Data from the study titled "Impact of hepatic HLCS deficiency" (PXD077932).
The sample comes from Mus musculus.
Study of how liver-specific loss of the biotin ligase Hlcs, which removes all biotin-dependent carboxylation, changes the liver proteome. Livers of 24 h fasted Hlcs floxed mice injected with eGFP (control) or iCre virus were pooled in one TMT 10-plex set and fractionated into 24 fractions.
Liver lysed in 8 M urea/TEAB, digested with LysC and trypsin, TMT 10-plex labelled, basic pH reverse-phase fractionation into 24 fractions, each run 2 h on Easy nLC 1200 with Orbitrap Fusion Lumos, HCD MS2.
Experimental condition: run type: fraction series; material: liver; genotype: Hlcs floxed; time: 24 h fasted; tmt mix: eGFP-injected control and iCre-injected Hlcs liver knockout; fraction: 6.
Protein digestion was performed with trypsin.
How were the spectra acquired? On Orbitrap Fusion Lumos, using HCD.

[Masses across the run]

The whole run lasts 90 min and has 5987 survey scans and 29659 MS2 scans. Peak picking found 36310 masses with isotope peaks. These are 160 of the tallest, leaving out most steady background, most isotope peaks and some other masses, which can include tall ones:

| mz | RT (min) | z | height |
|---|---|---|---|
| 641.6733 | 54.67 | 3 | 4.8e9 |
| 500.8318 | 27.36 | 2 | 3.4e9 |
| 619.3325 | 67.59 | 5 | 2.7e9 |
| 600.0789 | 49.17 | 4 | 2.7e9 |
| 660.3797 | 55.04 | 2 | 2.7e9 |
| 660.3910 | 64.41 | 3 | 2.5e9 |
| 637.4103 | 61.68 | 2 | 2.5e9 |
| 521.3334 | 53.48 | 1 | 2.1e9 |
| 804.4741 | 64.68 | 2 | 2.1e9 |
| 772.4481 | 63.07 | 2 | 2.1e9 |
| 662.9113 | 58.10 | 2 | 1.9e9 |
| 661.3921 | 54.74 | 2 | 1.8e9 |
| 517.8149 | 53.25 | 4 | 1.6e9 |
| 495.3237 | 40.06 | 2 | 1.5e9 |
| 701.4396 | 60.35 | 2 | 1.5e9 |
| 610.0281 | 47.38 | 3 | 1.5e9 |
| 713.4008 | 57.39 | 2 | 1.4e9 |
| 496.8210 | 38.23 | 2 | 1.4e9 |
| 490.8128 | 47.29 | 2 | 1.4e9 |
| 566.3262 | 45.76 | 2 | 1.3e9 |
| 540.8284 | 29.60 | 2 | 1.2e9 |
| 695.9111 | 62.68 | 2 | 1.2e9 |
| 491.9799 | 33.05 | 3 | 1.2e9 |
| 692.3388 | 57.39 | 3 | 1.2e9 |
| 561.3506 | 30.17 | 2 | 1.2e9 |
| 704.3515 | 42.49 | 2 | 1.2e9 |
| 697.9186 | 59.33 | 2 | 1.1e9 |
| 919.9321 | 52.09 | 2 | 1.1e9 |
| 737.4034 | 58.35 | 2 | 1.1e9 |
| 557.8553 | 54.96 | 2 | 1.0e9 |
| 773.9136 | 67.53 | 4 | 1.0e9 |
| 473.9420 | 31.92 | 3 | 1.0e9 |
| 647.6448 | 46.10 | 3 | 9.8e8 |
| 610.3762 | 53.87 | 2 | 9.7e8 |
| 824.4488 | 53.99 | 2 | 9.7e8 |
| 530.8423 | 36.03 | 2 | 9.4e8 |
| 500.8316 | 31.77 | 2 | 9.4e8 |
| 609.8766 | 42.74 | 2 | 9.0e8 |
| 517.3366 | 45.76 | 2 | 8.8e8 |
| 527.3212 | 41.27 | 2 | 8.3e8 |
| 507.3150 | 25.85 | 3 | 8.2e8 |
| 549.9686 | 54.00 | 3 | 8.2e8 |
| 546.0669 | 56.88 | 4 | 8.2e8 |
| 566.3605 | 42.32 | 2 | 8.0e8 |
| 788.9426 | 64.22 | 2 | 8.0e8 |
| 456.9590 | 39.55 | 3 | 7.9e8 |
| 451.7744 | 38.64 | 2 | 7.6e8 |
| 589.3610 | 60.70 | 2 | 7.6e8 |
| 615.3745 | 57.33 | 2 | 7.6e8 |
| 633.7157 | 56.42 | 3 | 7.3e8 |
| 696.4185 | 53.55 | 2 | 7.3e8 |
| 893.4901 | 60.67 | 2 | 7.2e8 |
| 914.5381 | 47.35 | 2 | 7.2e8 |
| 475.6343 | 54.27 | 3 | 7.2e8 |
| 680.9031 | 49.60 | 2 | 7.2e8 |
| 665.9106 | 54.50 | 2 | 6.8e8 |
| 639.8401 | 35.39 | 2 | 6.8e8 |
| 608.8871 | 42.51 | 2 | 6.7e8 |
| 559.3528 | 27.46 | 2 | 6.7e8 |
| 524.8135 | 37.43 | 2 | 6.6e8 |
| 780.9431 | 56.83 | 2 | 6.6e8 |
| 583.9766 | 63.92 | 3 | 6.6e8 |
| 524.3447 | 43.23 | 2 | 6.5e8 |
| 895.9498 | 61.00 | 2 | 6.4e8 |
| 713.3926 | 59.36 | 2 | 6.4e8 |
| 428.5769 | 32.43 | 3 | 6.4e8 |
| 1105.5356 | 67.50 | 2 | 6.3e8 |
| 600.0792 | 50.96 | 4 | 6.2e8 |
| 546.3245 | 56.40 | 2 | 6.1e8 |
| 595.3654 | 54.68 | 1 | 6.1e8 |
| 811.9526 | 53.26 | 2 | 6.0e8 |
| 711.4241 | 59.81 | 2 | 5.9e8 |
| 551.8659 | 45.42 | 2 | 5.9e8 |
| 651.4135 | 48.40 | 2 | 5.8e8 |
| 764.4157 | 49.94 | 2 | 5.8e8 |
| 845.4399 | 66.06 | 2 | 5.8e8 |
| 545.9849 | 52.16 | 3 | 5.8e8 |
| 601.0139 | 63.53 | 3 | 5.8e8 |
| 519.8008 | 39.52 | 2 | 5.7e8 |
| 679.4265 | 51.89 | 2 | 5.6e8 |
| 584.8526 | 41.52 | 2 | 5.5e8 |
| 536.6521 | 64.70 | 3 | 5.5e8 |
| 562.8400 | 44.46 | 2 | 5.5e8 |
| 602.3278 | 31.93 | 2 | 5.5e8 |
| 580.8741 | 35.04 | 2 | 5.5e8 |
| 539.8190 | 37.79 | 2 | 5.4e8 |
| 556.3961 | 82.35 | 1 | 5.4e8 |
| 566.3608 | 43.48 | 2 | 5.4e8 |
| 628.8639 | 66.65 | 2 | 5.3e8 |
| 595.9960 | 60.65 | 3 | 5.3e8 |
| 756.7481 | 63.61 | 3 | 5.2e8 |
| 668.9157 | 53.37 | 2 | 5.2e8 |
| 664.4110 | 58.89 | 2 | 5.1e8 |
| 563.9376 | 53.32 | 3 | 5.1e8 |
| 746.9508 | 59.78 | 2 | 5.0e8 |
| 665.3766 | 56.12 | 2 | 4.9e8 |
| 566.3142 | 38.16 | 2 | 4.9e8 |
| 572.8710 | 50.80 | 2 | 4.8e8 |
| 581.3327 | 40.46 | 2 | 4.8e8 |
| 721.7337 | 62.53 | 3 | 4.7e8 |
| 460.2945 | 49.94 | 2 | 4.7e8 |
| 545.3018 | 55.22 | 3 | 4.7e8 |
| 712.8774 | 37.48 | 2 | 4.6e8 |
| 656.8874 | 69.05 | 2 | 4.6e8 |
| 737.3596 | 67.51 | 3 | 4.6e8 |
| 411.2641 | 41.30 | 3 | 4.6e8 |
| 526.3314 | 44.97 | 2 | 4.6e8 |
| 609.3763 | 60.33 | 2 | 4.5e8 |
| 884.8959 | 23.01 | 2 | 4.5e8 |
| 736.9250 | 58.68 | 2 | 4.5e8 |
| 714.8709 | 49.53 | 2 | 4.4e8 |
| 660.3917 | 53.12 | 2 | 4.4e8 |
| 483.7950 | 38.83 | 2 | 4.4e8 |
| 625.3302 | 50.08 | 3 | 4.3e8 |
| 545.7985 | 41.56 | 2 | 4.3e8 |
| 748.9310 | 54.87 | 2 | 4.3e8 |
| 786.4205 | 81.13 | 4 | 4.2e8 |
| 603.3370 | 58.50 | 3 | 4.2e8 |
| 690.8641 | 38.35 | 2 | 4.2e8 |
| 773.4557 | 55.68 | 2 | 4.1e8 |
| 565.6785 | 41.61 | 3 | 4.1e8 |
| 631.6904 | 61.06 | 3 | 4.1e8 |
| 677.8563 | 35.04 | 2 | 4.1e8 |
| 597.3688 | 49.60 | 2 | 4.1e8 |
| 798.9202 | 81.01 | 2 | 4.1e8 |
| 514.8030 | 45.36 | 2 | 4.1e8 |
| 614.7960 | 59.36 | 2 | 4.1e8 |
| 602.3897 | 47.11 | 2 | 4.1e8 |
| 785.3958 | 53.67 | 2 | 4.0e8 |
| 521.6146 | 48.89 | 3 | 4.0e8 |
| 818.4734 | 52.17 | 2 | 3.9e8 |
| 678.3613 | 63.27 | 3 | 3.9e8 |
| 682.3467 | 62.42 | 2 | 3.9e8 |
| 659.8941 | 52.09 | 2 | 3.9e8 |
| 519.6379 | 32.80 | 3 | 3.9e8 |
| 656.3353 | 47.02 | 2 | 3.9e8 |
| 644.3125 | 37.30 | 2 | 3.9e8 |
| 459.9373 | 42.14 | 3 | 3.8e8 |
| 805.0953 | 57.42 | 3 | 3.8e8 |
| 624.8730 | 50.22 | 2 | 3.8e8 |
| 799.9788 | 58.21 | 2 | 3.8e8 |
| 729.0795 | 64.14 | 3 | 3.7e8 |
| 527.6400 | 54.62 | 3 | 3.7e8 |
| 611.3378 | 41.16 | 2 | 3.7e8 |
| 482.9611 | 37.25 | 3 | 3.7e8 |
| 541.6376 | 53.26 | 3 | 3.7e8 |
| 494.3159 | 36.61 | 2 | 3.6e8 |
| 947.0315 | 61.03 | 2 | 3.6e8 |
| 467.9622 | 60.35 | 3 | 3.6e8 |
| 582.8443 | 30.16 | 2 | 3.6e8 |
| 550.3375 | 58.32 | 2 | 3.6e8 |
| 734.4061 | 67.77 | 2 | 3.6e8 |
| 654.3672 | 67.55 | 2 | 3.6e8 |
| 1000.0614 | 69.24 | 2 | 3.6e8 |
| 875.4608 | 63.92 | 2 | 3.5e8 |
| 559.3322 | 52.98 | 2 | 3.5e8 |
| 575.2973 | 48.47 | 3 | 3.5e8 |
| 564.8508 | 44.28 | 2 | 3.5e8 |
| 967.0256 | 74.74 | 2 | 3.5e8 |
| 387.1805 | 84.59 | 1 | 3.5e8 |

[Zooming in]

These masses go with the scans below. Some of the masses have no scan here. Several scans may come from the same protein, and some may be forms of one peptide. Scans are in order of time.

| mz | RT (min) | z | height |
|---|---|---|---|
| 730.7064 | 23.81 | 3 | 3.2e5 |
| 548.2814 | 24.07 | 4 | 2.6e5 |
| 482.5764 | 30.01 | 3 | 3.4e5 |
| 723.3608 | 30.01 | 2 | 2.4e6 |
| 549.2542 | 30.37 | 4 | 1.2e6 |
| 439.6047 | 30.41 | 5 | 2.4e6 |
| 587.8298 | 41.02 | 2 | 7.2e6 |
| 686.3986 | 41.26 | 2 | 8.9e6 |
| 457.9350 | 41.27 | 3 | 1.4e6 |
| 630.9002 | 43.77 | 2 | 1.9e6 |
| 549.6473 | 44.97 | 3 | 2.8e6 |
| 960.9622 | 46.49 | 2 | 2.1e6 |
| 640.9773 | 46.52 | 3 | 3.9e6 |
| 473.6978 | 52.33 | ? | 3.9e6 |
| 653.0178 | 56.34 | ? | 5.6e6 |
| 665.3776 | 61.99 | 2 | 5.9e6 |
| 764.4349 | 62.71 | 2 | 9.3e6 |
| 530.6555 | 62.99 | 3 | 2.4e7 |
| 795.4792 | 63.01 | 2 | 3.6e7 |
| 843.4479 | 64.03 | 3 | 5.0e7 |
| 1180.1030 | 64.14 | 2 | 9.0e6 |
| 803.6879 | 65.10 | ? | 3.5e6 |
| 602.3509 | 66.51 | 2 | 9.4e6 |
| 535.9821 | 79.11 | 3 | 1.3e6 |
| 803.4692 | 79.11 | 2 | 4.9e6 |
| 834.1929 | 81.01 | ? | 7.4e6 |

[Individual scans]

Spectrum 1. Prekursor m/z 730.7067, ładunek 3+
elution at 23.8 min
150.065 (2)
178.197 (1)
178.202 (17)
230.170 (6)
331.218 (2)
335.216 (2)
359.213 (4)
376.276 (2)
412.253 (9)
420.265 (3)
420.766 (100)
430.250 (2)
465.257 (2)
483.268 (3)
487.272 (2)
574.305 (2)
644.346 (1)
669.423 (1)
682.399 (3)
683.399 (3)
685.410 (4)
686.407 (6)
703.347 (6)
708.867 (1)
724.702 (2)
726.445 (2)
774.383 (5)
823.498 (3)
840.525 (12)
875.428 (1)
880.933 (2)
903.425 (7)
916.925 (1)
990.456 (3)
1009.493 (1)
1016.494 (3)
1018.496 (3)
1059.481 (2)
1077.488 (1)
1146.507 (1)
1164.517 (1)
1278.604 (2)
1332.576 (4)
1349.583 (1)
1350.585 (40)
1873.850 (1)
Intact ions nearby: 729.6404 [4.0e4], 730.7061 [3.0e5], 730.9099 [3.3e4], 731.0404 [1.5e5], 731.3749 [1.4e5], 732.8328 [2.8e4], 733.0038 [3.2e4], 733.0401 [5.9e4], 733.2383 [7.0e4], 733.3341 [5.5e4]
Assigned peaks: y1 = 376.276, y6 = 840.525, y6^2 = 420.766, y11^2 = 644.346, y12^2 = 708.867, y16^2 = 880.933, b1 = 359.213, b2 = 430.250, b3 = 487.272, b4 = 574.305, b5 = 703.347, b6 = 774.383, b7 = 903.425, b8 = 990.456, b9 = 1077.488, b10 = 1164.517, b12 = 1350.585, y4-NH3 = 669.423, y4-NH3^2 = 335.216, y5-NH3 = 726.445, y6-NH3 = 823.498, y6-NH3^2 = 412.253, b9-H2O = 1059.481, b10-H2O = 1146.507, b12-H2O = 1332.576, a1 = 331.218, a7 = 875.428, p-H2O^3 = 724.702, internal PGPGR = 465.257, cleaved tag = 230.170
First choice: [TMT6plex]-EAGSEAESSSADPGPGRK[TMT6plex]
Certainty: high, 99%
Source protein: Ribosomal RNA processing protein 1 homolog A (Rrp1, P56183)

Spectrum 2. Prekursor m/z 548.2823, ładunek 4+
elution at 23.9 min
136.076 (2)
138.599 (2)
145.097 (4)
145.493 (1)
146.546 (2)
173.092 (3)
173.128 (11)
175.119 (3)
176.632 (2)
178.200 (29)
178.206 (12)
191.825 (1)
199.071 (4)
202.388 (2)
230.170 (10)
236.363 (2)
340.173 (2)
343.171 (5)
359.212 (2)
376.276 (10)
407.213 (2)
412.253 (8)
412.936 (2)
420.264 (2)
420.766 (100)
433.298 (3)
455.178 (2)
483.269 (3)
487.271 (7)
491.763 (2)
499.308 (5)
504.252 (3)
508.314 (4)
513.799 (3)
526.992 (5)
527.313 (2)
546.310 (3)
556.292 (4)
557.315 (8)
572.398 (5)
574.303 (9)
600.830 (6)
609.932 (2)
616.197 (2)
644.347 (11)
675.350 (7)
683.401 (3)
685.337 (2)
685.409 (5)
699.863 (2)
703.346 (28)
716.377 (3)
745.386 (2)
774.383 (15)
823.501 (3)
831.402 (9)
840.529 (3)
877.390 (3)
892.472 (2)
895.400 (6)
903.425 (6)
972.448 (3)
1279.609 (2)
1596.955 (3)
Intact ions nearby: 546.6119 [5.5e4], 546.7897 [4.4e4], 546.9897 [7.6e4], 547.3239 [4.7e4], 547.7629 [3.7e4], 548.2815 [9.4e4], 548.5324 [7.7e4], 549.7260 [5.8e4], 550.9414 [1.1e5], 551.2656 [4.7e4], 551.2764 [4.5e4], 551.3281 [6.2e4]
The same neutral mass as scan 1, in a different charge state and at about the same time. Recurring here: scan 1's b4, b5, b6, b7, y1, y6, y6^2 and y11^2.
Assigned peaks: y1 = 376.276, y6 = 840.529, y6^2 = 420.766, y8^2 = 513.799, y9^2 = 557.315, y10^2 = 600.830, y11^2 = 644.347, b1 = 359.212, b3 = 487.271, b4 = 574.303, b5 = 703.346, b6 = 774.383, b7 = 903.425, y6-NH3 = 823.501, y6-NH3^2 = 412.253, y12-H2O^2 = 699.863, b4-H2O = 556.292, b5-H2O = 685.337, b8-H2O = 972.448, a4 = 546.310, a5 = 675.350, cleaved tag = 230.170
First choice: [TMT6plex]-EAGSEAESSSADPGPGRK[TMT6plex]
Certainty: high, 99%
Source protein: Ribosomal RNA processing protein 1 homolog A (Rrp1, P56183)

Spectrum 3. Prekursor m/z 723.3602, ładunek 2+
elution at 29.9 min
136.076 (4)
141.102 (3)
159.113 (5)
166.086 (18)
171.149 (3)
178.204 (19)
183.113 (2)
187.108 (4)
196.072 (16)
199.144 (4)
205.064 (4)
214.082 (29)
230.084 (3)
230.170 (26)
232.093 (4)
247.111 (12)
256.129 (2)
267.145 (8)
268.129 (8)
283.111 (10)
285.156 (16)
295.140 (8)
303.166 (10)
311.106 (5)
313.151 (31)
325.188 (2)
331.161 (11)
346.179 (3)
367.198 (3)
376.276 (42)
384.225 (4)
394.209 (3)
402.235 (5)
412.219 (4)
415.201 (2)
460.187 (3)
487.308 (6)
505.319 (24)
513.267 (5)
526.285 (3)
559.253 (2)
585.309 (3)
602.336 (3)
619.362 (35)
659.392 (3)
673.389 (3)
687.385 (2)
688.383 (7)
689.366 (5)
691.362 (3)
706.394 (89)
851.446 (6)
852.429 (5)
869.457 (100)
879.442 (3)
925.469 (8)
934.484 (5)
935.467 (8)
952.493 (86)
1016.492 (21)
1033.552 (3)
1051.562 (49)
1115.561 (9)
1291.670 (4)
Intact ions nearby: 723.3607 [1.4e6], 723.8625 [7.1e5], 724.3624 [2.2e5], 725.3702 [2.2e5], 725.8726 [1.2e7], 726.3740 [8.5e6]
Assigned peaks: y1 = 376.276, y2 = 505.319, y3 = 619.362, y4 = 706.394, y5 = 869.457, y6 = 1016.492, y7 = 1115.561, b3 = 232.093, b4 = 331.161, y2-H2O = 487.308, y3-NH3 = 602.336, y4-H2O = 688.383, y4-NH3 = 689.366, y5-H2O = 851.446, y5-NH3 = 852.429, y6-CH4SO = 952.493, y7-CH4SO = 1051.562, b3-H2O = 214.082, b4-H2O = 313.151, b5-H2O = 412.219, b6-CH4SO = 513.267, b6-H2O = 559.253, a4 = 303.166, p-CH4SO^2 = 691.362, internal SV-CO = 159.113, internal VV-CO = 171.149, internal SV = 187.108, internal VV = 199.144, internal VM[Oxidation] = 247.111, internal M[Oxidation]Y-CO = 283.111, internal M[Oxidation]Y = 311.106, internal VVM[Oxidation] = 346.179, imm. Y = 136.076, cleaved tag = 230.170
First choice: GSSVVM[Oxidation]YSNEK[TMT6plex]
Certainty: high, 99%
Source protein: Sphingosine-1-phosphate lyase 1 (Sgpl1, Q8R0X7)

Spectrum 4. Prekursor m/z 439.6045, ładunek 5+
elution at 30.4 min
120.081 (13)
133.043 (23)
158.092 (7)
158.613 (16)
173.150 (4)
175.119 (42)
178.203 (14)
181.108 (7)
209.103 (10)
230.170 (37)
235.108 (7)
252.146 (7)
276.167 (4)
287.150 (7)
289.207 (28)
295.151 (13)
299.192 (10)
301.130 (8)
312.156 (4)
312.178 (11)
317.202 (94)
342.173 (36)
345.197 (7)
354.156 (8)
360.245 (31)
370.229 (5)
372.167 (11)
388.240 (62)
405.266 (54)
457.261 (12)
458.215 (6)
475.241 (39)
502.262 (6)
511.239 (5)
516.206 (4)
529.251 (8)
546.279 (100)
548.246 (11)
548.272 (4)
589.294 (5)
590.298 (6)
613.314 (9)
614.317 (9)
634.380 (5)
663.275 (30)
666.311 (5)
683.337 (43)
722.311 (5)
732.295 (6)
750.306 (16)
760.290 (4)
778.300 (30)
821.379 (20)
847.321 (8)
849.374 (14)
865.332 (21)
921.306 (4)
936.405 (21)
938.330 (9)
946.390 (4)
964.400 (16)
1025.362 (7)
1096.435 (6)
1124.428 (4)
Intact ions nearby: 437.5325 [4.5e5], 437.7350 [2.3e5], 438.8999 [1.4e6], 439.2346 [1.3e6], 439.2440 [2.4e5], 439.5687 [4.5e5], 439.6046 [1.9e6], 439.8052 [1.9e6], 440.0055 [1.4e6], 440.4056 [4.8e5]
Assigned peaks: y1 = 175.119, y2 = 312.178, y3 = 475.241, y4 = 546.279, y5 = 683.337, y5^2 = 342.173, y12^3 = 511.239, b1 = 317.202, b2 = 388.240, b3 = 548.272, y1-NH3 = 158.092, y2-NH3 = 295.151, y3-NH3 = 458.215, y4-NH3 = 529.251, y5-NH3 = 666.311, b2-H2O = 370.229, a1 = 289.207, a2 = 360.245, internal HA-CO = 181.108, internal HA = 209.103, internal AY = 235.108, internal YH = 301.130, internal HAY = 372.167, internal REDD = 516.206, internal DFRE = 548.246, imm. F = 120.081, imm. C(cam) = 133.043, cleaved tag = 230.170
First choice: [TMT6plex]-SAC[Carbamidomethyl]DFREDDSVHAYHR
Certainty: high, 99%
Source protein: Endonuclease G, mitochondrial (Endog, O08600)

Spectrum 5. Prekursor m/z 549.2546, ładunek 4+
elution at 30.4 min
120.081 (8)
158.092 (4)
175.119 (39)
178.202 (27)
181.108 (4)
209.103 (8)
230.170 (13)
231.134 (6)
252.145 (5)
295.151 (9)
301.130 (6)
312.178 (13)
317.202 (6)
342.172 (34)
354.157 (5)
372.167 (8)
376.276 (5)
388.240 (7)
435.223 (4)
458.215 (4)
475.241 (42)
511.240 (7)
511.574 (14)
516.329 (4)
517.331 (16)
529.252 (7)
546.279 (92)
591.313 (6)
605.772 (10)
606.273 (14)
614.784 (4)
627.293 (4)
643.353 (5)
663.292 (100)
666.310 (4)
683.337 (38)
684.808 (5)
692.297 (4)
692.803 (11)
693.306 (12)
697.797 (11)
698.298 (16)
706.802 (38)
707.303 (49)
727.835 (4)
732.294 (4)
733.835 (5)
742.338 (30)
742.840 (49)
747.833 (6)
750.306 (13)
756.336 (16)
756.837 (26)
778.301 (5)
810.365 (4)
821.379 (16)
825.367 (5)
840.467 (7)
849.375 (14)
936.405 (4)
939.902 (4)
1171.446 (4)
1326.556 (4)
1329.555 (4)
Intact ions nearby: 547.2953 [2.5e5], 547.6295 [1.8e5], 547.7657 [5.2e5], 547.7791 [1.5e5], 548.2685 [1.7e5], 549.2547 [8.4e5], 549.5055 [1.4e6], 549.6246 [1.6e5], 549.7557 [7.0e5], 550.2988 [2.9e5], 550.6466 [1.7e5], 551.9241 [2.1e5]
Same neutral mass as scan 4, at another charge and at about the same time. The peaks in common include that scan's b2, y1, y2, y3, y4, y5, y5^2 and y12^3.
Assigned peaks: y1 = 175.119, y2 = 312.178, y3 = 475.241, y4 = 546.279, y5 = 683.337, y5^2 = 342.172, y7^2 = 435.223, y12^3 = 511.240, b1 = 317.202, b2 = 388.240, b4 = 663.292, b5 = 810.365, b8^2 = 605.772, b10^2 = 706.802, b11^2 = 756.336, y1-NH3 = 158.092, y2-NH3 = 295.151, y3-NH3 = 458.215, y4-NH3 = 529.252, y5-NH3 = 666.310, b10-H2O^2 = 697.797, internal HA-CO = 181.108, internal HA = 209.103, internal YH = 301.130, internal HAY = 372.167, imm. F = 120.081, cleaved tag = 230.170, b10-H2O^2+i = 698.298, b10^2+i = 707.303, b11^2+i = 756.837
First choice: [TMT6plex]-SAC[Carbamidomethyl]DFREDDSVHAYHR
Certainty: high, 99%
Source protein: Endonuclease G, mitochondrial (Endog, O08600)

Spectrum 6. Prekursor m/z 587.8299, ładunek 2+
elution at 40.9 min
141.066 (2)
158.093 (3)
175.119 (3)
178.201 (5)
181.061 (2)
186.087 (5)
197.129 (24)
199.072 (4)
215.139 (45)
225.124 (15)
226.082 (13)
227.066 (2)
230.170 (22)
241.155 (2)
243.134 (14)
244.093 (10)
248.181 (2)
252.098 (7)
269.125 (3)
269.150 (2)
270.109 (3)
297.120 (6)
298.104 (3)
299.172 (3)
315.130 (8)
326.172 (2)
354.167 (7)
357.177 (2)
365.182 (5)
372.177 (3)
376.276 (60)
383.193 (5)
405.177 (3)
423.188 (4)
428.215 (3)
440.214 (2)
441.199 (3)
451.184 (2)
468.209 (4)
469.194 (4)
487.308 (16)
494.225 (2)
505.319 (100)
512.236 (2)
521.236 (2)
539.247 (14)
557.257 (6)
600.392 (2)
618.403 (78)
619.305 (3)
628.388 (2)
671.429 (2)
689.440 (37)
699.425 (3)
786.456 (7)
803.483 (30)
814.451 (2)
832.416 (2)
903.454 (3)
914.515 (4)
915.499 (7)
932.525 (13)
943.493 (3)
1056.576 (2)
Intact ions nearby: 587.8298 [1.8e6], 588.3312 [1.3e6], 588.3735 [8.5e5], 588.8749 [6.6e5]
Assigned peaks: y1 = 376.276, y2 = 505.319, y3 = 618.403, y4 = 689.440, y5 = 803.483, y6 = 932.525, b2 = 243.134, b3 = 372.177, b5 = 557.257, y2-H2O = 487.308, y3-H2O = 600.392, y4-H2O = 671.429, y5-NH3 = 786.456, y6-H2O = 914.515, y6-NH3 = 915.499, b2-H2O = 225.124, b3-H2O = 354.167, b4-H2O = 468.209, b4-NH3 = 469.194, b5-H2O = 539.247, a2 = 215.139, internal NA-CO = 158.093, internal NA = 186.087, internal EN-H2O = 226.082, internal EN = 244.093, internal ENA-H2O = 297.120, internal NAL = 299.172, internal ENA = 315.130, internal LEN = 357.177, internal LENA = 428.215, cleaved tag = 230.170
First choice: ELENALEK[TMT6plex]
Certainty: high, 99%
Source protein: Porphobilinogen deaminase (Hmbs, P22907)

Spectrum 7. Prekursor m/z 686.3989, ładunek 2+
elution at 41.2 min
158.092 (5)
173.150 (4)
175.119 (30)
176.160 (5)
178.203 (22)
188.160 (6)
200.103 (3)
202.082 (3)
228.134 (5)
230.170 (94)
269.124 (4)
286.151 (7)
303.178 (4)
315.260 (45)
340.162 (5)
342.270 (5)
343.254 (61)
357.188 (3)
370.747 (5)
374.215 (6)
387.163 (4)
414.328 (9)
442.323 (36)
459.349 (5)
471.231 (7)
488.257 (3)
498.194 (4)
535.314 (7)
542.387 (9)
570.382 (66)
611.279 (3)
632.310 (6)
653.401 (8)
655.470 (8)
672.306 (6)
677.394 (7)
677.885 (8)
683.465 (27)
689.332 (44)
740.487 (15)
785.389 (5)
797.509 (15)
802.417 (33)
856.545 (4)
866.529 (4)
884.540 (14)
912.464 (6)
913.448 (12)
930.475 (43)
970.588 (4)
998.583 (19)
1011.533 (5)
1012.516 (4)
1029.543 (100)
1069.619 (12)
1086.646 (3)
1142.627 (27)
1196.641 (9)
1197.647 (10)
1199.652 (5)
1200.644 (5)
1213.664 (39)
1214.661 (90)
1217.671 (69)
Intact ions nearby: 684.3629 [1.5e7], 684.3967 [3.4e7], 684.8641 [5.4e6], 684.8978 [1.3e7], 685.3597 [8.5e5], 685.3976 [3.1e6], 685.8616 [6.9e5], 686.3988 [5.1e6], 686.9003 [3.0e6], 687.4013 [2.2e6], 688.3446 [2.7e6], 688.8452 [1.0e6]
Assigned peaks: y1 = 175.119, y2 = 303.178, y3 = 374.215, y4 = 488.257, y6 = 632.310, y7 = 689.332, y8 = 802.417, y9 = 930.475, y10 = 1029.543, b1 = 343.254, b2 = 442.323, b3 = 570.382, b4 = 683.465, b5 = 740.487, b6 = 797.509, b7 = 884.540, b8 = 998.583, b9 = 1069.619, y1-NH3 = 158.092, y2-NH3 = 286.151, y3-NH3 = 357.188, y4-NH3 = 471.231, y7-NH3 = 672.306, y8-NH3 = 785.389, y9-H2O = 912.464, y9-NH3 = 913.448, y10-H2O = 1011.533, y10-NH3 = 1012.516, b7-H2O = 866.529, a1 = 315.260, a2 = 414.328, a3 = 542.387, a4 = 655.470, a7 = 856.545, a8 = 970.588, p-H2O^2 = 677.394, p-NH3^2 = 677.885, internal AQ = 200.103, internal SN = 202.082, internal VQ = 228.134, cleaved tag = 230.170
First choice: [TMT6plex]-IVQIGGSNAQR
Certainty: high, 99%
Source protein: Tetratricopeptide repeat protein 38 (Ttc38, A3KMP2)

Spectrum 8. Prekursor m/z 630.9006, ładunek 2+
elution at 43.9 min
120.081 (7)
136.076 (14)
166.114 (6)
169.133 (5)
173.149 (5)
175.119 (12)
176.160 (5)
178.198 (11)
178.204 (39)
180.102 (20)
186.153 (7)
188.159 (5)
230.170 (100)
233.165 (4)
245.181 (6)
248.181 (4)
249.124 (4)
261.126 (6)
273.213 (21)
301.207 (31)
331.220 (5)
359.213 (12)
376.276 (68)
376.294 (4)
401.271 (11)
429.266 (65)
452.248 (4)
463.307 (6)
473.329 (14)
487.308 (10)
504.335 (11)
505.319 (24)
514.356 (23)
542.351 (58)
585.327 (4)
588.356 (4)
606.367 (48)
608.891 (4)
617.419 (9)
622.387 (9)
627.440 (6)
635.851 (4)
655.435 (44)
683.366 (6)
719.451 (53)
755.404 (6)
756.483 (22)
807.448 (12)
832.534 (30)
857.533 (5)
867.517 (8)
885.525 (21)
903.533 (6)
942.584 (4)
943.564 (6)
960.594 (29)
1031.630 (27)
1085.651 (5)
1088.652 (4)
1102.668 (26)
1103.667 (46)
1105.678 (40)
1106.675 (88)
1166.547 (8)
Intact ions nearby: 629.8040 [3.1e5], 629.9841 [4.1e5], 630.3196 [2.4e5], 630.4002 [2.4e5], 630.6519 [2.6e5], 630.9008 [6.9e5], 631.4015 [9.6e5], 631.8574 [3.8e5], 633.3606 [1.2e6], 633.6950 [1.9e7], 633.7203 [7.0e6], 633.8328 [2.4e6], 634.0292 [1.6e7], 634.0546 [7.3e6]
Assigned peaks: y1 = 376.276, y2 = 505.319, y3 = 606.367, y4 = 719.451, y5 = 832.534, y6 = 960.594, b1 = 301.207, b2 = 429.266, b3 = 542.351, b4 = 655.435, b5 = 756.483, b6 = 885.525, y2-H2O = 487.308, y3-H2O = 588.356, y6-H2O = 942.584, y6-NH3 = 943.564, b6-H2O = 867.517, a1 = 273.213, a2 = 401.271, a3 = 514.356, a4 = 627.440, a6 = 857.533, p-NH3^2 = 622.387, cleaved tag = 230.170
First choice: [TMT6plex]-AQIITEK[TMT6plex]
Certainty: high, 99%
Source protein: Reticulon-4 (Rtn4, Q99P72)

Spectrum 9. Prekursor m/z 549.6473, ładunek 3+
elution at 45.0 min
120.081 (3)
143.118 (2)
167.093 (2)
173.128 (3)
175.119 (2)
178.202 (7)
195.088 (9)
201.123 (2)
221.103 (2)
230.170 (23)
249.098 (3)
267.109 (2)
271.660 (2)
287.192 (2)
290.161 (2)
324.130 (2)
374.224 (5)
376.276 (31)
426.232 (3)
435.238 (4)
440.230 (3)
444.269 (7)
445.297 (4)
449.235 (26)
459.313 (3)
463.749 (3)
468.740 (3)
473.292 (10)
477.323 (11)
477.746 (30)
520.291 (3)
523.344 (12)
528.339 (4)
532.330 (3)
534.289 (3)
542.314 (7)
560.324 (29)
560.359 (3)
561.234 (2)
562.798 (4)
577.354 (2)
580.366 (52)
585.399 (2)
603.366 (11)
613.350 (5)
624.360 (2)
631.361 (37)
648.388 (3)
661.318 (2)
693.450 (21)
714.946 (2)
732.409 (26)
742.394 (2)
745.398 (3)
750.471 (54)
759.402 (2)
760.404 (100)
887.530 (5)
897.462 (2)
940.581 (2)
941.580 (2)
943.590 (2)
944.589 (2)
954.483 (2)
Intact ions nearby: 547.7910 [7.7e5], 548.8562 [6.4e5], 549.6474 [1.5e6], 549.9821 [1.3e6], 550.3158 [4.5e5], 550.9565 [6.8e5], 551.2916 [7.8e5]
Assigned peaks: y1 = 376.276, y2 = 523.344, y3 = 580.366, y4 = 693.450, y5 = 750.471, y6 = 887.530, y6^2 = 444.269, b1 = 287.192, b2 = 374.224, b3 = 473.292, b4 = 560.324, b5 = 631.361, b6 = 760.404, b7 = 897.462, b7^2 = 449.235, b8 = 954.483, b8^2 = 477.746, b9^2 = 534.289, b10^2 = 562.798, b4-H2O = 542.314, b5-H2O = 613.350, b6-H2O = 742.394, b7-H2O^2 = 440.230, b8-H2O^2 = 468.740, a3 = 445.297, a4 = 532.330, a5 = 603.366, a6 = 732.409, internal HG-CO = 167.093, internal HG = 195.088, internal EH-H2O = 249.098, internal EH = 267.109, internal EHG = 324.130, imm. F = 120.081, cleaved tag = 230.170
First choice: [TMT6plex]-GSVSAEHGLGFK[TMT6plex]
Certainty: high, 99%
Source protein: D-2-hydroxyglutarate dehydrogenase, mitochondrial (D2hgdh, Q8CIM3)

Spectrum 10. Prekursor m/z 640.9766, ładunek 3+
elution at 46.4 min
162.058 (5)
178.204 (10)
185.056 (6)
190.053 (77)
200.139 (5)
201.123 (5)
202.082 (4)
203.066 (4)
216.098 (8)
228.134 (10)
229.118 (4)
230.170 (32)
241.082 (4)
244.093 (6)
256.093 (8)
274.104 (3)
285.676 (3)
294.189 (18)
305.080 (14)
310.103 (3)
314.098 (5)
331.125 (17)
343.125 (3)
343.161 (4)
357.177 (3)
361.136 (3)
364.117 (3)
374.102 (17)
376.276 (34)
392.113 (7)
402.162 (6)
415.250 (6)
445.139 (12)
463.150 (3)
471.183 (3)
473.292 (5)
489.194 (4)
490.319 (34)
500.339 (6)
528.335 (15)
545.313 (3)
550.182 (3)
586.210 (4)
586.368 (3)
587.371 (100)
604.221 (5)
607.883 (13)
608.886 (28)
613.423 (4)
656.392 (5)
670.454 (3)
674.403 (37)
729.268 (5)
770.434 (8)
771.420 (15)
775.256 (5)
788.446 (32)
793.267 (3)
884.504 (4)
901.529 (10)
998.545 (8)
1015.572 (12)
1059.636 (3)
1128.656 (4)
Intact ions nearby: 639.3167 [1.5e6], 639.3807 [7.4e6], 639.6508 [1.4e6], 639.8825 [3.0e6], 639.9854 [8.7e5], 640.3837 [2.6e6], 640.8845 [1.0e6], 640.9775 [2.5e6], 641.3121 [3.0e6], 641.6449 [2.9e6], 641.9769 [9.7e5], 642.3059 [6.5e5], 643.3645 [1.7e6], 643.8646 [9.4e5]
Assigned peaks: y1 = 376.276, y2 = 490.319, y3 = 587.371, y3^2 = 294.189, y4 = 674.403, y5 = 788.446, y6 = 901.529, y7 = 1015.572, y8 = 1128.656, b1 = 190.053, b2 = 305.080, b3 = 392.113, b4 = 463.150, b5 = 550.182, b7 = 793.267, y2-NH3 = 473.292, y3-NH3^2 = 285.676, y4-H2O = 656.392, y5-H2O = 770.434, y5-NH3 = 771.420, y6-NH3 = 884.504, y7-NH3 = 998.545, b2-CH4SO = 241.082, b3-H2O = 374.102, b4-H2O = 445.139, b7-CH4SO = 729.268, b7-H2O = 775.256, a1 = 162.058, a3 = 364.117, internal DS-H2O = 185.056, internal IN-CO = 200.139, internal DI-CO = 201.123, internal NS = 202.082, internal DS = 203.066, internal SQ = 216.098, internal IN = 228.134, internal DI = 229.118, internal QD = 244.093, internal DSA-H2O = 256.093, internal DSA = 274.104, internal SQD = 331.125, internal DIN = 343.161, internal QDI = 357.177, internal DSAS = 361.136, internal ASQD = 402.162, cleaved tag = 230.170
First choice: [Acetyl]-M[Oxidation]DSASQDINLNSPNK[TMT6plex]
Certainty: high, 99%
Source protein: Tumor protein D54 (Tpd52l2, Q9CYZ2)

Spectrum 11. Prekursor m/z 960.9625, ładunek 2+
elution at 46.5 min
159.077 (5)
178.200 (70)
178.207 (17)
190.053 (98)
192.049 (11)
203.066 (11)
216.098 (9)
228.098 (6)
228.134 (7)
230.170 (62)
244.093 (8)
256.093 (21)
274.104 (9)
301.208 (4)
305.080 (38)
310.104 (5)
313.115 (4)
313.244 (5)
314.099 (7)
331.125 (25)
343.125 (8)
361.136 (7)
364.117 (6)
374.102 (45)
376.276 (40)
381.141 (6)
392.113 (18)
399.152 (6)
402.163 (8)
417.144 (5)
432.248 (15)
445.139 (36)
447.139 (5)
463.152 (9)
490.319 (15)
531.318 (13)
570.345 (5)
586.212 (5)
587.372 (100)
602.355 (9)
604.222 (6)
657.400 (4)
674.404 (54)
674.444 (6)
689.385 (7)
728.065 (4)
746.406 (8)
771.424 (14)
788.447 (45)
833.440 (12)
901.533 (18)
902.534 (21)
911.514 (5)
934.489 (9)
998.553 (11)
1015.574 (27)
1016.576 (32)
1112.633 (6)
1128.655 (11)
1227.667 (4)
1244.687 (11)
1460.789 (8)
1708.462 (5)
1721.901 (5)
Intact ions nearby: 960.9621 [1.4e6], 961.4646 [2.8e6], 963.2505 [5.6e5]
Same neutral mass as scan 10, at another charge and at about the same time. The peaks in common include that scan's y1, y2, y3, y4, y5, y6, y7 and y8.
Assigned peaks: y1 = 376.276, y2 = 490.319, y3 = 587.372, y4 = 674.404, y5 = 788.447, y6 = 901.533, y7 = 1015.574, y8 = 1128.655, b1 = 190.053, b2 = 305.080, b3 = 392.113, b4 = 463.152, y3-NH3 = 570.345, y5-NH3 = 771.424, y7-NH3 = 998.553, b3-H2O = 374.102, b4-CH4SO = 399.152, b4-H2O = 445.139, a3 = 364.117, internal SA = 159.077, internal DS = 203.066, internal SQ = 216.098, internal IN = 228.134, internal QD = 244.093, internal DSA-H2O = 256.093, internal DSA = 274.104, internal SQD-H2O = 313.115, internal SQD = 331.125, internal DSAS = 361.136, internal ASQD = 402.163, cleaved tag = 230.170, y7+i = 1016.576
First choice: [Acetyl]-M[Oxidation]DSASQDINLNSPNK[TMT6plex]
Certainty: high, 99%
Source protein: Tumor protein D54 (Tpd52l2, Q9CYZ2)

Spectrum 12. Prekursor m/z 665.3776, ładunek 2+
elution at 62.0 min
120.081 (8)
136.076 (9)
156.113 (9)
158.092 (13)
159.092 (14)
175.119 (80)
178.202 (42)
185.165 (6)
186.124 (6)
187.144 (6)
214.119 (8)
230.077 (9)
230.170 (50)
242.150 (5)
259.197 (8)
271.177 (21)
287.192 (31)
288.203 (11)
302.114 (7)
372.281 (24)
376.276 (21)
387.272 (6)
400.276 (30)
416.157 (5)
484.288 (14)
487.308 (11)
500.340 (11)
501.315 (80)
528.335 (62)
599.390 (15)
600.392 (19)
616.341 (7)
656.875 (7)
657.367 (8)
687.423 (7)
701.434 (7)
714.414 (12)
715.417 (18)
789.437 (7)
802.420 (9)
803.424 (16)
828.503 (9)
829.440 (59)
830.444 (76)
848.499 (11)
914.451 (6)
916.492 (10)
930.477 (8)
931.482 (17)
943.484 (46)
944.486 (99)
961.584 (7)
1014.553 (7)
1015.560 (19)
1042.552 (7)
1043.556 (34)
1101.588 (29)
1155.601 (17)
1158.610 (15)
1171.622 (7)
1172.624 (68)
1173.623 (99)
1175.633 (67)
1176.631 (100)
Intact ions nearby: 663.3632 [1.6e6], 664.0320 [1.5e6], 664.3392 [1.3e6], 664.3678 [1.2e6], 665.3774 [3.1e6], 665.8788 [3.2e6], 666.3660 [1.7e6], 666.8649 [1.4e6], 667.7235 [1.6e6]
Assigned peaks: y1 = 175.119, y2 = 288.203, y3 = 387.272, y4 = 501.315, y5 = 616.341, y6 = 802.420, y7 = 930.477, y8 = 1043.556, b1 = 287.192, b2 = 400.276, b3 = 528.335, b4 = 714.414, b5 = 829.440, b6 = 943.484, b7 = 1042.552, y1-NH3 = 158.092, y2-NH3 = 271.177, y4-NH3 = 484.288, a1 = 259.197, a2 = 372.281, a3 = 500.340, a7 = 1014.553, internal WDN = 416.157, imm. W = 159.092, cleaved tag = 230.170
First choice: [TMT6plex]-GLQWDNVLR
Certainty: high, 99%
Source protein: N-acetylgalactosamine kinase (Galk2, Q68FH4)

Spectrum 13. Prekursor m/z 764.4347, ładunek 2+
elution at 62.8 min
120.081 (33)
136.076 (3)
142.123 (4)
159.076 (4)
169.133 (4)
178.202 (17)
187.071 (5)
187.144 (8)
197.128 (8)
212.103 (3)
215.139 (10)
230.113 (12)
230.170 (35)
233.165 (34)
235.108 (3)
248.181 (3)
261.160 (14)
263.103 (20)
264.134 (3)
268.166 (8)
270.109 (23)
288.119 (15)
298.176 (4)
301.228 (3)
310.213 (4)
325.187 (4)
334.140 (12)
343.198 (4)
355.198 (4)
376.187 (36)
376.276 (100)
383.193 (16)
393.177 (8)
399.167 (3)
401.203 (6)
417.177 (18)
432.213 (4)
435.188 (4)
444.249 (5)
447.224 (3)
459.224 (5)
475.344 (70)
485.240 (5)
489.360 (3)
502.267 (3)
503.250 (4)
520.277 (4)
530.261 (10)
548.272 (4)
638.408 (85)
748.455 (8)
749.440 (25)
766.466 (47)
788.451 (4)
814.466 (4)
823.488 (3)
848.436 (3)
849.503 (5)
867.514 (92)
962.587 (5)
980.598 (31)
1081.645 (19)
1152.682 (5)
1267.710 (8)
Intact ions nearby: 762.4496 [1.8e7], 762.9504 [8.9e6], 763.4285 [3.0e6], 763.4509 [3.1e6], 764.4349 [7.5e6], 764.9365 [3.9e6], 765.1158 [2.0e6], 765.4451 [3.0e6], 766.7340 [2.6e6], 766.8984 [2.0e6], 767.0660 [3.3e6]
Assigned peaks: y1 = 376.276, y2 = 475.344, y3 = 638.408, y4 = 766.466, y5 = 867.514, y6 = 980.598, y7 = 1081.645, y8 = 1152.682, y9 = 1267.710, b2 = 261.160, b3 = 376.187, b4 = 447.224, b5 = 548.272, y4-H2O = 748.455, y4-NH3 = 749.440, y5-H2O = 849.503, y6-H2O = 962.587, b5-H2O = 530.261, a2 = 233.165, a5 = 520.277, internal DA-CO = 159.076, internal DA = 187.071, internal TL-CO = 187.144, internal TL-H2O = 197.128, internal TQ-H2O = 212.103, internal TL = 215.139, internal TQ = 230.113, internal FD-CO = 235.108, internal FD = 263.103, internal DAT-H2O = 270.109, internal DAT = 288.119, internal LTQ-H2O = 325.187, internal FDA = 334.140, internal LTQ = 343.198, internal TQY = 393.177, internal DATL = 401.203, internal FDAT = 435.188, internal TLTQ = 444.249, imm. F = 120.081, imm. Y = 136.076, cleaved tag = 230.170
First choice: LFDATLTQYVK[TMT6plex]
Certainty: high, 99%
Source protein: Tetratricopeptide repeat protein 38 (Ttc38, A3KMP2)

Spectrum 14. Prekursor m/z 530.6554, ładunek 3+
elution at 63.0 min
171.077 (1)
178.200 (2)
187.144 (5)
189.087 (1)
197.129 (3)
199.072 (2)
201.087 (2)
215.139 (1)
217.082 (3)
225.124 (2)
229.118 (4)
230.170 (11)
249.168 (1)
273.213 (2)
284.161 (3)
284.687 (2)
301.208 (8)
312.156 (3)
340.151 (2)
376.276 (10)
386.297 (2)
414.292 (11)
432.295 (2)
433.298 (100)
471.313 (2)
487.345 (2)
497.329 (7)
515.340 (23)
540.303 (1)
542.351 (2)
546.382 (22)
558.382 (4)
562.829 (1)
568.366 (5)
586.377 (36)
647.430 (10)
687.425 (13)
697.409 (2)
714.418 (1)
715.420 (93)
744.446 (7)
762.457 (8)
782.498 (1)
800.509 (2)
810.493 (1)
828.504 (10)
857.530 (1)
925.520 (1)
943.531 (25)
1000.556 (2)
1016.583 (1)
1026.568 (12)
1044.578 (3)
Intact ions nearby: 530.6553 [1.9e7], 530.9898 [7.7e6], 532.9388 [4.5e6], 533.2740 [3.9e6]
Assigned peaks: y1 = 376.276, y2 = 433.298, y3 = 546.382, y4 = 647.430, y5 = 762.457, b1 = 301.208, b2 = 414.292, b3 = 515.340, b4 = 586.377, b5 = 715.420, b6 = 828.504, b7 = 943.531, b8 = 1044.578, y5-H2O = 744.446, y6-H2O = 857.530, b3-H2O = 497.329, b4-H2O = 568.366, b5-H2O = 697.409, b6-H2O = 810.493, b7-H2O = 925.520, b8-H2O = 1026.568, a1 = 273.213, a2 = 386.297, a3 = 487.345, a4 = 558.382, a5 = 687.425, a6 = 800.509, a8 = 1016.583, internal LT-CO = 187.144, internal DT-CO = 189.087, internal LT-H2O = 197.129, internal DT-H2O = 199.072, internal AE = 201.087, internal LT = 215.139, internal DT = 217.082, internal LD = 229.118, cleaved tag = 230.170
First choice: [TMT6plex]-ALTAELDTLGK[TMT6plex]
Certainty: high, 99%
Source protein: 17-beta-hydroxysteroid dehydrogenase 13 (Hsd17b13, Q8VCR2)

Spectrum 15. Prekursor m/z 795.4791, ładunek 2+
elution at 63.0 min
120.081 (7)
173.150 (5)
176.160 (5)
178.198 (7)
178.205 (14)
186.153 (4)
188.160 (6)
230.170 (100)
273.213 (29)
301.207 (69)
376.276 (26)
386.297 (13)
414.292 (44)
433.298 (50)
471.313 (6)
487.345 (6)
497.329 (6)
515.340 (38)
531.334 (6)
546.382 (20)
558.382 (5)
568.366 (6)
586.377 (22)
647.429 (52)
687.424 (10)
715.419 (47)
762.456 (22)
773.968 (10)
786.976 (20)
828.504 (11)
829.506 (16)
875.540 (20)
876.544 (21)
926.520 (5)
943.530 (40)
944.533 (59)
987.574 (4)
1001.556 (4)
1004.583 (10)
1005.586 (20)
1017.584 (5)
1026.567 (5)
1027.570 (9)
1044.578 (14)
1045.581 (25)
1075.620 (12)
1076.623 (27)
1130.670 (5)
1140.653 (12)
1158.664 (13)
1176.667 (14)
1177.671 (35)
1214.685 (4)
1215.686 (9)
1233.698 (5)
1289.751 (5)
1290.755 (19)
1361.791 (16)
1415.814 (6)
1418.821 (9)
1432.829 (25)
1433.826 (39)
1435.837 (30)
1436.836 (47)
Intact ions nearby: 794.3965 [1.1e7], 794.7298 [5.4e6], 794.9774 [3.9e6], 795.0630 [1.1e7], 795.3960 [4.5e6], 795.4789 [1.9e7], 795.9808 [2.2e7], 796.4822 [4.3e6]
Same neutral mass as scan 14, in a different charge state and at about the same time. Shared peaks include that scan's b6, b7, b8, y1, y2, y3, y4 and y5.
Assigned peaks: y1 = 376.276, y2 = 433.298, y3 = 546.382, y4 = 647.429, y5 = 762.456, y6 = 875.540, y7 = 1004.583, y8 = 1075.620, y9 = 1176.667, y10 = 1289.751, b1 = 301.207, b2 = 414.292, b3 = 515.340, b4 = 586.377, b5 = 715.419, b6 = 828.504, b7 = 943.530, b8 = 1044.578, b10 = 1214.685, y9-H2O = 1158.664, b3-H2O = 497.329, b4-H2O = 568.366, b8-H2O = 1026.567, a1 = 273.213, a2 = 386.297, a3 = 487.345, a4 = 558.382, a5 = 687.424, cleaved tag = 230.170, y6+i = 876.544
First choice: [TMT6plex]-ALTAELDTLGK[TMT6plex]
Certainty: high, 99%
Source protein: 17-beta-hydroxysteroid dehydrogenase 13 (Hsd17b13, Q8VCR2)

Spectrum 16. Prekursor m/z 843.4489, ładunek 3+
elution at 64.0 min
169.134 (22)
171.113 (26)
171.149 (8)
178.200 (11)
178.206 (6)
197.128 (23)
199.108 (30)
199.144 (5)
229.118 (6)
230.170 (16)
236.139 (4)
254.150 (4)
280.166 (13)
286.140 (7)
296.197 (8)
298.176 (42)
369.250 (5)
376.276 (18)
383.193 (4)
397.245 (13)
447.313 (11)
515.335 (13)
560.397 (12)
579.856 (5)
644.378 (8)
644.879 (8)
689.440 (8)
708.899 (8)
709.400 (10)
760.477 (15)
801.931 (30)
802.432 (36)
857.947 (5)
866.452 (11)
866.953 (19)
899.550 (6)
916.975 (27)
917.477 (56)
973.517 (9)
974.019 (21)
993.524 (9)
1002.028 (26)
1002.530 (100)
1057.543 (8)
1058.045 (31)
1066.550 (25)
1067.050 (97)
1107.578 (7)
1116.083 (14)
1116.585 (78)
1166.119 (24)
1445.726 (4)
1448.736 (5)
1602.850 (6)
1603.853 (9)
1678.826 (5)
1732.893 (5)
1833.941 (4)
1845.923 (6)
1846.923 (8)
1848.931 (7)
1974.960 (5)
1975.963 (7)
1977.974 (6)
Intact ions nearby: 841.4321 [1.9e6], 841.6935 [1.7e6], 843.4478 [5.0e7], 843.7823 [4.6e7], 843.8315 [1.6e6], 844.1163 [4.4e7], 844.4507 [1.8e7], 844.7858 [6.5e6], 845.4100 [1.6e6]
Assigned peaks: y1 = 376.276, y2 = 447.313, y3 = 560.397, y4 = 689.440, y5 = 760.477, y7^2 = 515.335, y8^2 = 579.856, y9^2 = 644.378, y10^2 = 708.899, y12 = 1602.850, y12^2 = 801.931, y13^2 = 866.452, y14^2 = 916.975, y15^2 = 973.517, y16^2 = 1002.028, y17^2 = 1066.550, y18^2 = 1116.083, b2 = 199.108, b3 = 298.176, b4 = 397.245, y6-NH3 = 899.550, y16-NH3^2 = 993.524, y17-H2O^2 = 1057.543, y17-NH3^2 = 1058.045, y18-NH3^2 = 1107.578, b3-H2O = 280.166, a2 = 171.113, a4 = 369.250, internal PV-CO = 169.134, internal VV-CO = 171.149, internal PV = 197.128, internal VV = 199.144, internal VE = 229.118, internal VEG = 286.140, internal PVV = 296.197, cleaved tag = 230.170, y9^2+i = 644.879, y10^2+i = 709.400, y12^2+i = 802.432, y13^2+i = 866.953, y14^2+i = 917.477, y12+i = 1603.853
First choice: TPVVEGLTEGEEEELRAELAK[TMT6plex]
Certainty: high, 99%
Source protein: Tumor protein D54 (Tpd52l2, Q9CYZ2)

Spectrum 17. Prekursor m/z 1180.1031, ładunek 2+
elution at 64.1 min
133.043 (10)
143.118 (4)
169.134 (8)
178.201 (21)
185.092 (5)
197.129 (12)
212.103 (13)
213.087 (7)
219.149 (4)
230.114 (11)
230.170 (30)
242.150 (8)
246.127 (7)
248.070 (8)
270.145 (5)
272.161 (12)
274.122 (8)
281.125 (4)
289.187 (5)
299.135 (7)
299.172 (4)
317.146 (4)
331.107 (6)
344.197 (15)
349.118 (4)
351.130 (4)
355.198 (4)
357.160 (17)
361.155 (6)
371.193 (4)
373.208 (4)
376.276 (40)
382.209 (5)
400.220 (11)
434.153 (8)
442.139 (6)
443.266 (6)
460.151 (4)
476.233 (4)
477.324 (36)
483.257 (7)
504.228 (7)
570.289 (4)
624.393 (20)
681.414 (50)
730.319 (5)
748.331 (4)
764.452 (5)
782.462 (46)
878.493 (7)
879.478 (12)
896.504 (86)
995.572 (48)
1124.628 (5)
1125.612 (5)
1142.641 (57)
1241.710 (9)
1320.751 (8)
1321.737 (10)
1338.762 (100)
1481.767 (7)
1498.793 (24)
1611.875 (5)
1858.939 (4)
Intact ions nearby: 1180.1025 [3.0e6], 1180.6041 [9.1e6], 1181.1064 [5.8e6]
Assigned peaks: y1 = 376.276, y2 = 477.324, y3 = 624.393, y4 = 681.414, y5 = 782.462, y6 = 896.504, y7 = 995.572, y8 = 1142.641, y9 = 1241.710, y10 = 1338.762, y11 = 1498.793, y12 = 1611.875, y14 = 1858.939, b3 = 272.161, b4 = 400.220, b7 = 748.331, y5-H2O = 764.452, y6-H2O = 878.493, y6-NH3 = 879.478, y8-H2O = 1124.628, y8-NH3 = 1125.612, y10-H2O = 1320.751, y10-NH3 = 1321.737, y11-NH3 = 1481.767, b4-H2O = 382.209, b5-H2O = 483.257, b6-H2O = 570.289, b7-H2O = 730.319, internal PV-CO = 169.134, internal PV = 197.129, internal QT-H2O = 212.103, internal QT = 230.114, internal IQ = 242.150, internal C[Carbamidomethyl]L-CO = 246.127, internal SC[Carbamidomethyl] = 248.070, internal C[Carbamidomethyl]L = 274.122, internal QTS-H2O = 299.135, internal GIQ = 299.172, internal QTS = 317.146, internal TSC[Carbamidomethyl]-H2O = 331.107, internal PVF = 344.197, internal TSC[Carbamidomethyl] = 349.118, internal C[Carbamidomethyl]PV = 357.160, internal SC[Carbamidomethyl]L = 361.155, internal C[Carbamidomethyl]LC[Carbamidomethyl] = 434.153, internal PVFV = 443.266, internal C[Carbamidomethyl]PVF = 504.228, imm. C(cam) = 133.043, cleaved tag = 230.170
First choice: TGIQTSC[Carbamidomethyl]LC[Carbamidomethyl]PVFVNTGFTK[TMT6plex]
Certainty: high, 99%
Source protein: 17-beta-hydroxysteroid dehydrogenase 13 (Hsd17b13, Q8VCR2)

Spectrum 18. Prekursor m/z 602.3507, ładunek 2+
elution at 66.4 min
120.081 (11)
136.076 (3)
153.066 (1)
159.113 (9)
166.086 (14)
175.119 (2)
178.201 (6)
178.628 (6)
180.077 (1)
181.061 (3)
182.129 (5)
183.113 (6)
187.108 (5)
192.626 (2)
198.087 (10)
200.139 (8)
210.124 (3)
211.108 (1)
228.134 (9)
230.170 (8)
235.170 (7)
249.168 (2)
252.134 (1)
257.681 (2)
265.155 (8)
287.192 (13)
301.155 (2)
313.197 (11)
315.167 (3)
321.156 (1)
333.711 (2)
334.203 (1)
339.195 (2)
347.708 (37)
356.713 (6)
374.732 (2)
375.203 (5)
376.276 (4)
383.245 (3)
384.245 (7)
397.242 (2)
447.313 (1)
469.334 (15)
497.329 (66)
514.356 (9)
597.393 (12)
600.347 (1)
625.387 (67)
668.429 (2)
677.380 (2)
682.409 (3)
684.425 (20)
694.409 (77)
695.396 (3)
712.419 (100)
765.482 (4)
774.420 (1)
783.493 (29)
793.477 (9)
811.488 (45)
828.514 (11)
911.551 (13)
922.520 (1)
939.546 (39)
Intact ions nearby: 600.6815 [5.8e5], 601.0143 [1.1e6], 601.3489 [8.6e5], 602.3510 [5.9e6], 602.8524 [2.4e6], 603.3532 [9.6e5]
Assigned peaks: y1 = 166.086, y2 = 265.155, b1 = 287.192, b2 = 384.245, b3 = 497.329, b4 = 625.387, b5 = 712.419, b6 = 811.488, b7 = 939.546, y3-H2O = 375.203, b5-H2O = 694.409, b5-NH3 = 695.396, b6-H2O = 793.477, b7-NH3 = 922.520, a3 = 469.334, a4 = 597.393, a5 = 684.425, a6 = 783.493, a7 = 911.551, internal SV-CO = 159.113, internal SV = 187.108, internal VQ-CO = 200.139, internal VQ = 228.134, internal QSV = 315.167, imm. F = 120.081, cleaved tag = 230.170
First choice: [TMT6plex]-GPLQSVQVF
Certainty: high, 99%
Source protein: Small ribosomal subunit protein uS9 (Rps16, P14131)

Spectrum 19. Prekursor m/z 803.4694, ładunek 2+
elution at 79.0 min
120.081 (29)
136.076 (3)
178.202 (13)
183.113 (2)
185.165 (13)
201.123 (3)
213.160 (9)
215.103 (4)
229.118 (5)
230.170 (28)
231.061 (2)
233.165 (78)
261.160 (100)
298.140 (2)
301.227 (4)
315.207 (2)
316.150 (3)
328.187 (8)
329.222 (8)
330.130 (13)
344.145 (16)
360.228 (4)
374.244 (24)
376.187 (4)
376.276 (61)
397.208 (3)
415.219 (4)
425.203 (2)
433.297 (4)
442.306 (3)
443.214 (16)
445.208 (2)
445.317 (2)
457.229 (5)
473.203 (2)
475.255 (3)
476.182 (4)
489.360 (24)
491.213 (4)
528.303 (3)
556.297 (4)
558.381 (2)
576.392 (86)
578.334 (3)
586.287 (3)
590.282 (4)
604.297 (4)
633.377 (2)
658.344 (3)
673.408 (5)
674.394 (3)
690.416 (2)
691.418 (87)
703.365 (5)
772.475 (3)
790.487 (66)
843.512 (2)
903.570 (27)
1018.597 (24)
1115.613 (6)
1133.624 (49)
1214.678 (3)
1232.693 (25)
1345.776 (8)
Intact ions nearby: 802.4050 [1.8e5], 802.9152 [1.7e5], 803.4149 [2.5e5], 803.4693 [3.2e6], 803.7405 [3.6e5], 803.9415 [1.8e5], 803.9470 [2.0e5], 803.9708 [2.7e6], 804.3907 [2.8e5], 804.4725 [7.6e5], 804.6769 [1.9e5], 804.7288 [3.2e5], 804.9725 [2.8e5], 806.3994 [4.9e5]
Assigned peaks: y1 = 376.276, y2 = 489.360, y3 = 576.392, y4 = 691.418, y5 = 790.487, y6 = 903.570, y7 = 1018.597, y8 = 1133.624, y9 = 1232.693, y10 = 1345.776, b2 = 261.160, b3 = 374.244, b6 = 703.365, y3-H2O = 558.381, y4-H2O = 673.408, y4-NH3 = 674.394, y5-H2O = 772.475, y8-H2O = 1115.613, y9-H2O = 1214.678, a2 = 233.165, internal SL-H2O = 183.113, internal LV-CO = 185.165, internal SL = 201.123, internal LV = 213.160, internal VD = 215.103, internal DL = 229.118, internal DD = 231.061, internal DSL-H2O = 298.140, internal DSL = 316.150, internal LVD = 328.187, internal VDD = 330.130, internal DDL = 344.145, internal FLV = 360.228, internal LVDS = 415.219, internal LVDD = 443.214, internal FLVD = 475.255, imm. F = 120.081, cleaved tag = 230.170
First choice: LFLVDDLVDSLK[TMT6plex]
Certainty: high, 99%
Source protein: Reticulon-4 (Rtn4, Q99P72)

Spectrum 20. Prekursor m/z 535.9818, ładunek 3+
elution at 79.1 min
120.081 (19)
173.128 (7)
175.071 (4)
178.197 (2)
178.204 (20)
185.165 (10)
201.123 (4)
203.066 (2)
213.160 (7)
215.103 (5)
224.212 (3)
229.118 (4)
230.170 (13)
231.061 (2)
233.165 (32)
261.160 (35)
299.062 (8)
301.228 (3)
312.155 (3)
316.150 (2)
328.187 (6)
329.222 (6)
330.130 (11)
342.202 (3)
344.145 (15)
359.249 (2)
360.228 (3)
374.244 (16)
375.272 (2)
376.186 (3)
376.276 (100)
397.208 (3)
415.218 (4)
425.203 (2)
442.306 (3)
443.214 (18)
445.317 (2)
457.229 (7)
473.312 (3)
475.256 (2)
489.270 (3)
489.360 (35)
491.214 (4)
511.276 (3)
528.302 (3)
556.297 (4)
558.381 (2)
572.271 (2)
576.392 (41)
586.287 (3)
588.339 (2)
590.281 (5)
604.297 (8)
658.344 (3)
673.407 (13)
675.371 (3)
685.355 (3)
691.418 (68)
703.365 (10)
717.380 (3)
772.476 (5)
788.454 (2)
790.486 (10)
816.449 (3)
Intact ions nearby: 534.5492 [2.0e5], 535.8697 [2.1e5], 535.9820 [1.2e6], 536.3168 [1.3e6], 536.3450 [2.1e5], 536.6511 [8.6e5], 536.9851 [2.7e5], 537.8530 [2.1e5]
The same neutral mass as scan 19, in a different charge state and at about the same time. The peaks in common include scan 19's b2, b3, b6, y1, y2, y3, y4 and y5.
Assigned peaks: y1 = 376.276, y2 = 489.360, y3 = 576.392, y4 = 691.418, y5 = 790.486, b2 = 261.160, b3 = 374.244, b4 = 473.312, b5 = 588.339, b6 = 703.365, b7 = 816.449, y1-NH3 = 359.249, y3-H2O = 558.381, y4-H2O = 673.407, y5-H2O = 772.476, b6-H2O = 685.355, a2 = 233.165, a4 = 445.317, a6 = 675.371, a7 = 788.454, internal SL-CO = 173.128, internal DS-CO = 175.071, internal LV-CO = 185.165, internal SL = 201.123, internal DS = 203.066, internal LV = 213.160, internal VD = 215.103, internal DL = 229.118, internal DD = 231.061, internal DSL = 316.150, internal LVD = 328.187, internal VDD = 330.130, internal DDL = 344.145, internal FLV = 360.228, internal LVDS = 415.218, internal LVDD = 443.214, internal FLVD = 475.256, imm. F = 120.081, cleaved tag = 230.170
First choice: LFLVDDLVDSLK[TMT6plex]
Certainty: high, 99%
Source protein: Reticulon-4 (Rtn4, Q99P72)

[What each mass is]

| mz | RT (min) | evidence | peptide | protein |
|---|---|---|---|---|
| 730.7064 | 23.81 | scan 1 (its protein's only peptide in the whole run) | [TMT6plex]-EAGSEAESSSADPGPGRK[TMT6plex] | Rrp1 (rests on one peptide) |
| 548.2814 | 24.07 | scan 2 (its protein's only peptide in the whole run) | [TMT6plex]-EAGSEAESSSADPGPGRK[TMT6plex] | Rrp1 (rests on one peptide) |
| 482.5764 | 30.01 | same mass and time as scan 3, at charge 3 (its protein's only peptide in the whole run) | GSSVVM[Oxidation]YSNEK[TMT6plex] | Sgpl1 (rests on one peptide) |
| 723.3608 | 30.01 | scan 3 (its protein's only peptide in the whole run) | GSSVVM[Oxidation]YSNEK[TMT6plex] | Sgpl1 (rests on one peptide) |
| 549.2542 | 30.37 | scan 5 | [TMT6plex]-SAC[Carbamidomethyl]DFREDDSVHAYHR | Endog |
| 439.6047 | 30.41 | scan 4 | [TMT6plex]-SAC[Carbamidomethyl]DFREDDSVHAYHR | Endog |
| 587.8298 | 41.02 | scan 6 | ELENALEK[TMT6plex] | Hmbs |
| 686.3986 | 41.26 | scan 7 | [TMT6plex]-IVQIGGSNAQR | Ttc38 |
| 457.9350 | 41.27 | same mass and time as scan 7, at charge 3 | [TMT6plex]-IVQIGGSNAQR | Ttc38 |
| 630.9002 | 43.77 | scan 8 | [TMT6plex]-AQIITEK[TMT6plex] | Rtn4 |
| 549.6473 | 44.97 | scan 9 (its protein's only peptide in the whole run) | [TMT6plex]-GSVSAEHGLGFK[TMT6plex] | D2hgdh (rests on one peptide) |
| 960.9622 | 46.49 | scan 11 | [Acetyl]-M[Oxidation]DSASQDINLNSPNK[TMT6plex] | Tpd52l2 |
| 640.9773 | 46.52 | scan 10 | [Acetyl]-M[Oxidation]DSASQDINLNSPNK[TMT6plex] | Tpd52l2 |
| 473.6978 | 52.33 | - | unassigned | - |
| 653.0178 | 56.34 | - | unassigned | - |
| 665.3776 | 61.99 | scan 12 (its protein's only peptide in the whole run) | [TMT6plex]-GLQWDNVLR | Galk2 (rests on one peptide) |
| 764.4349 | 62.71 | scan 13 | LFDATLTQYVK[TMT6plex] | Ttc38 |
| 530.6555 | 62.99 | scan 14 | [TMT6plex]-ALTAELDTLGK[TMT6plex] | Hsd17b13 |
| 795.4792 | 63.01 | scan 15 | [TMT6plex]-ALTAELDTLGK[TMT6plex] | Hsd17b13 |
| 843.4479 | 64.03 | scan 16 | TPVVEGLTEGEEEELRAELAK[TMT6plex] | Tpd52l2 |
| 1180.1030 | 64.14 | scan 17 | TGIQTSC[Carbamidomethyl]LC[Carbamidomethyl]PVFVNTGFTK[TMT6plex] | Hsd17b13 |
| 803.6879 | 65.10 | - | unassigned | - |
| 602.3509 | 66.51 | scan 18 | [TMT6plex]-GPLQSVQVF | Rps16 |
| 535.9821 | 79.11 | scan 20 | LFLVDDLVDSLK[TMT6plex] | Rtn4 |
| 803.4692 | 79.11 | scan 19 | LFLVDDLVDSLK[TMT6plex] | Rtn4 |
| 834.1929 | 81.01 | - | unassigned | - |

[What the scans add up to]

- Scans 7 and 13: 2 peptides of Tetratricopeptide repeat protein 38 (Ttc38, A3KMP2). These scans cover residues 26-36 and 401-411 of its 465 residues.
- Scans 8, 19 and 20: 2 peptides of Reticulon-4 (Rtn4, Q99P72). These scans cover residues 481-487 and 1079-1090 of its 1162 residues.
- Scans 10, 11 and 16: 2 peptides of Tumor protein D54 (Tpd52l2, Q9CYZ2). These scans cover residues 1-15 and 35-55 of its 220 residues.
- Scans 14, 15 and 17: 2 peptides of 17-beta-hydroxysteroid dehydrogenase 13 (Hsd17b13, Q8VCR2). These scans cover residues 198-227 of its 304 residues.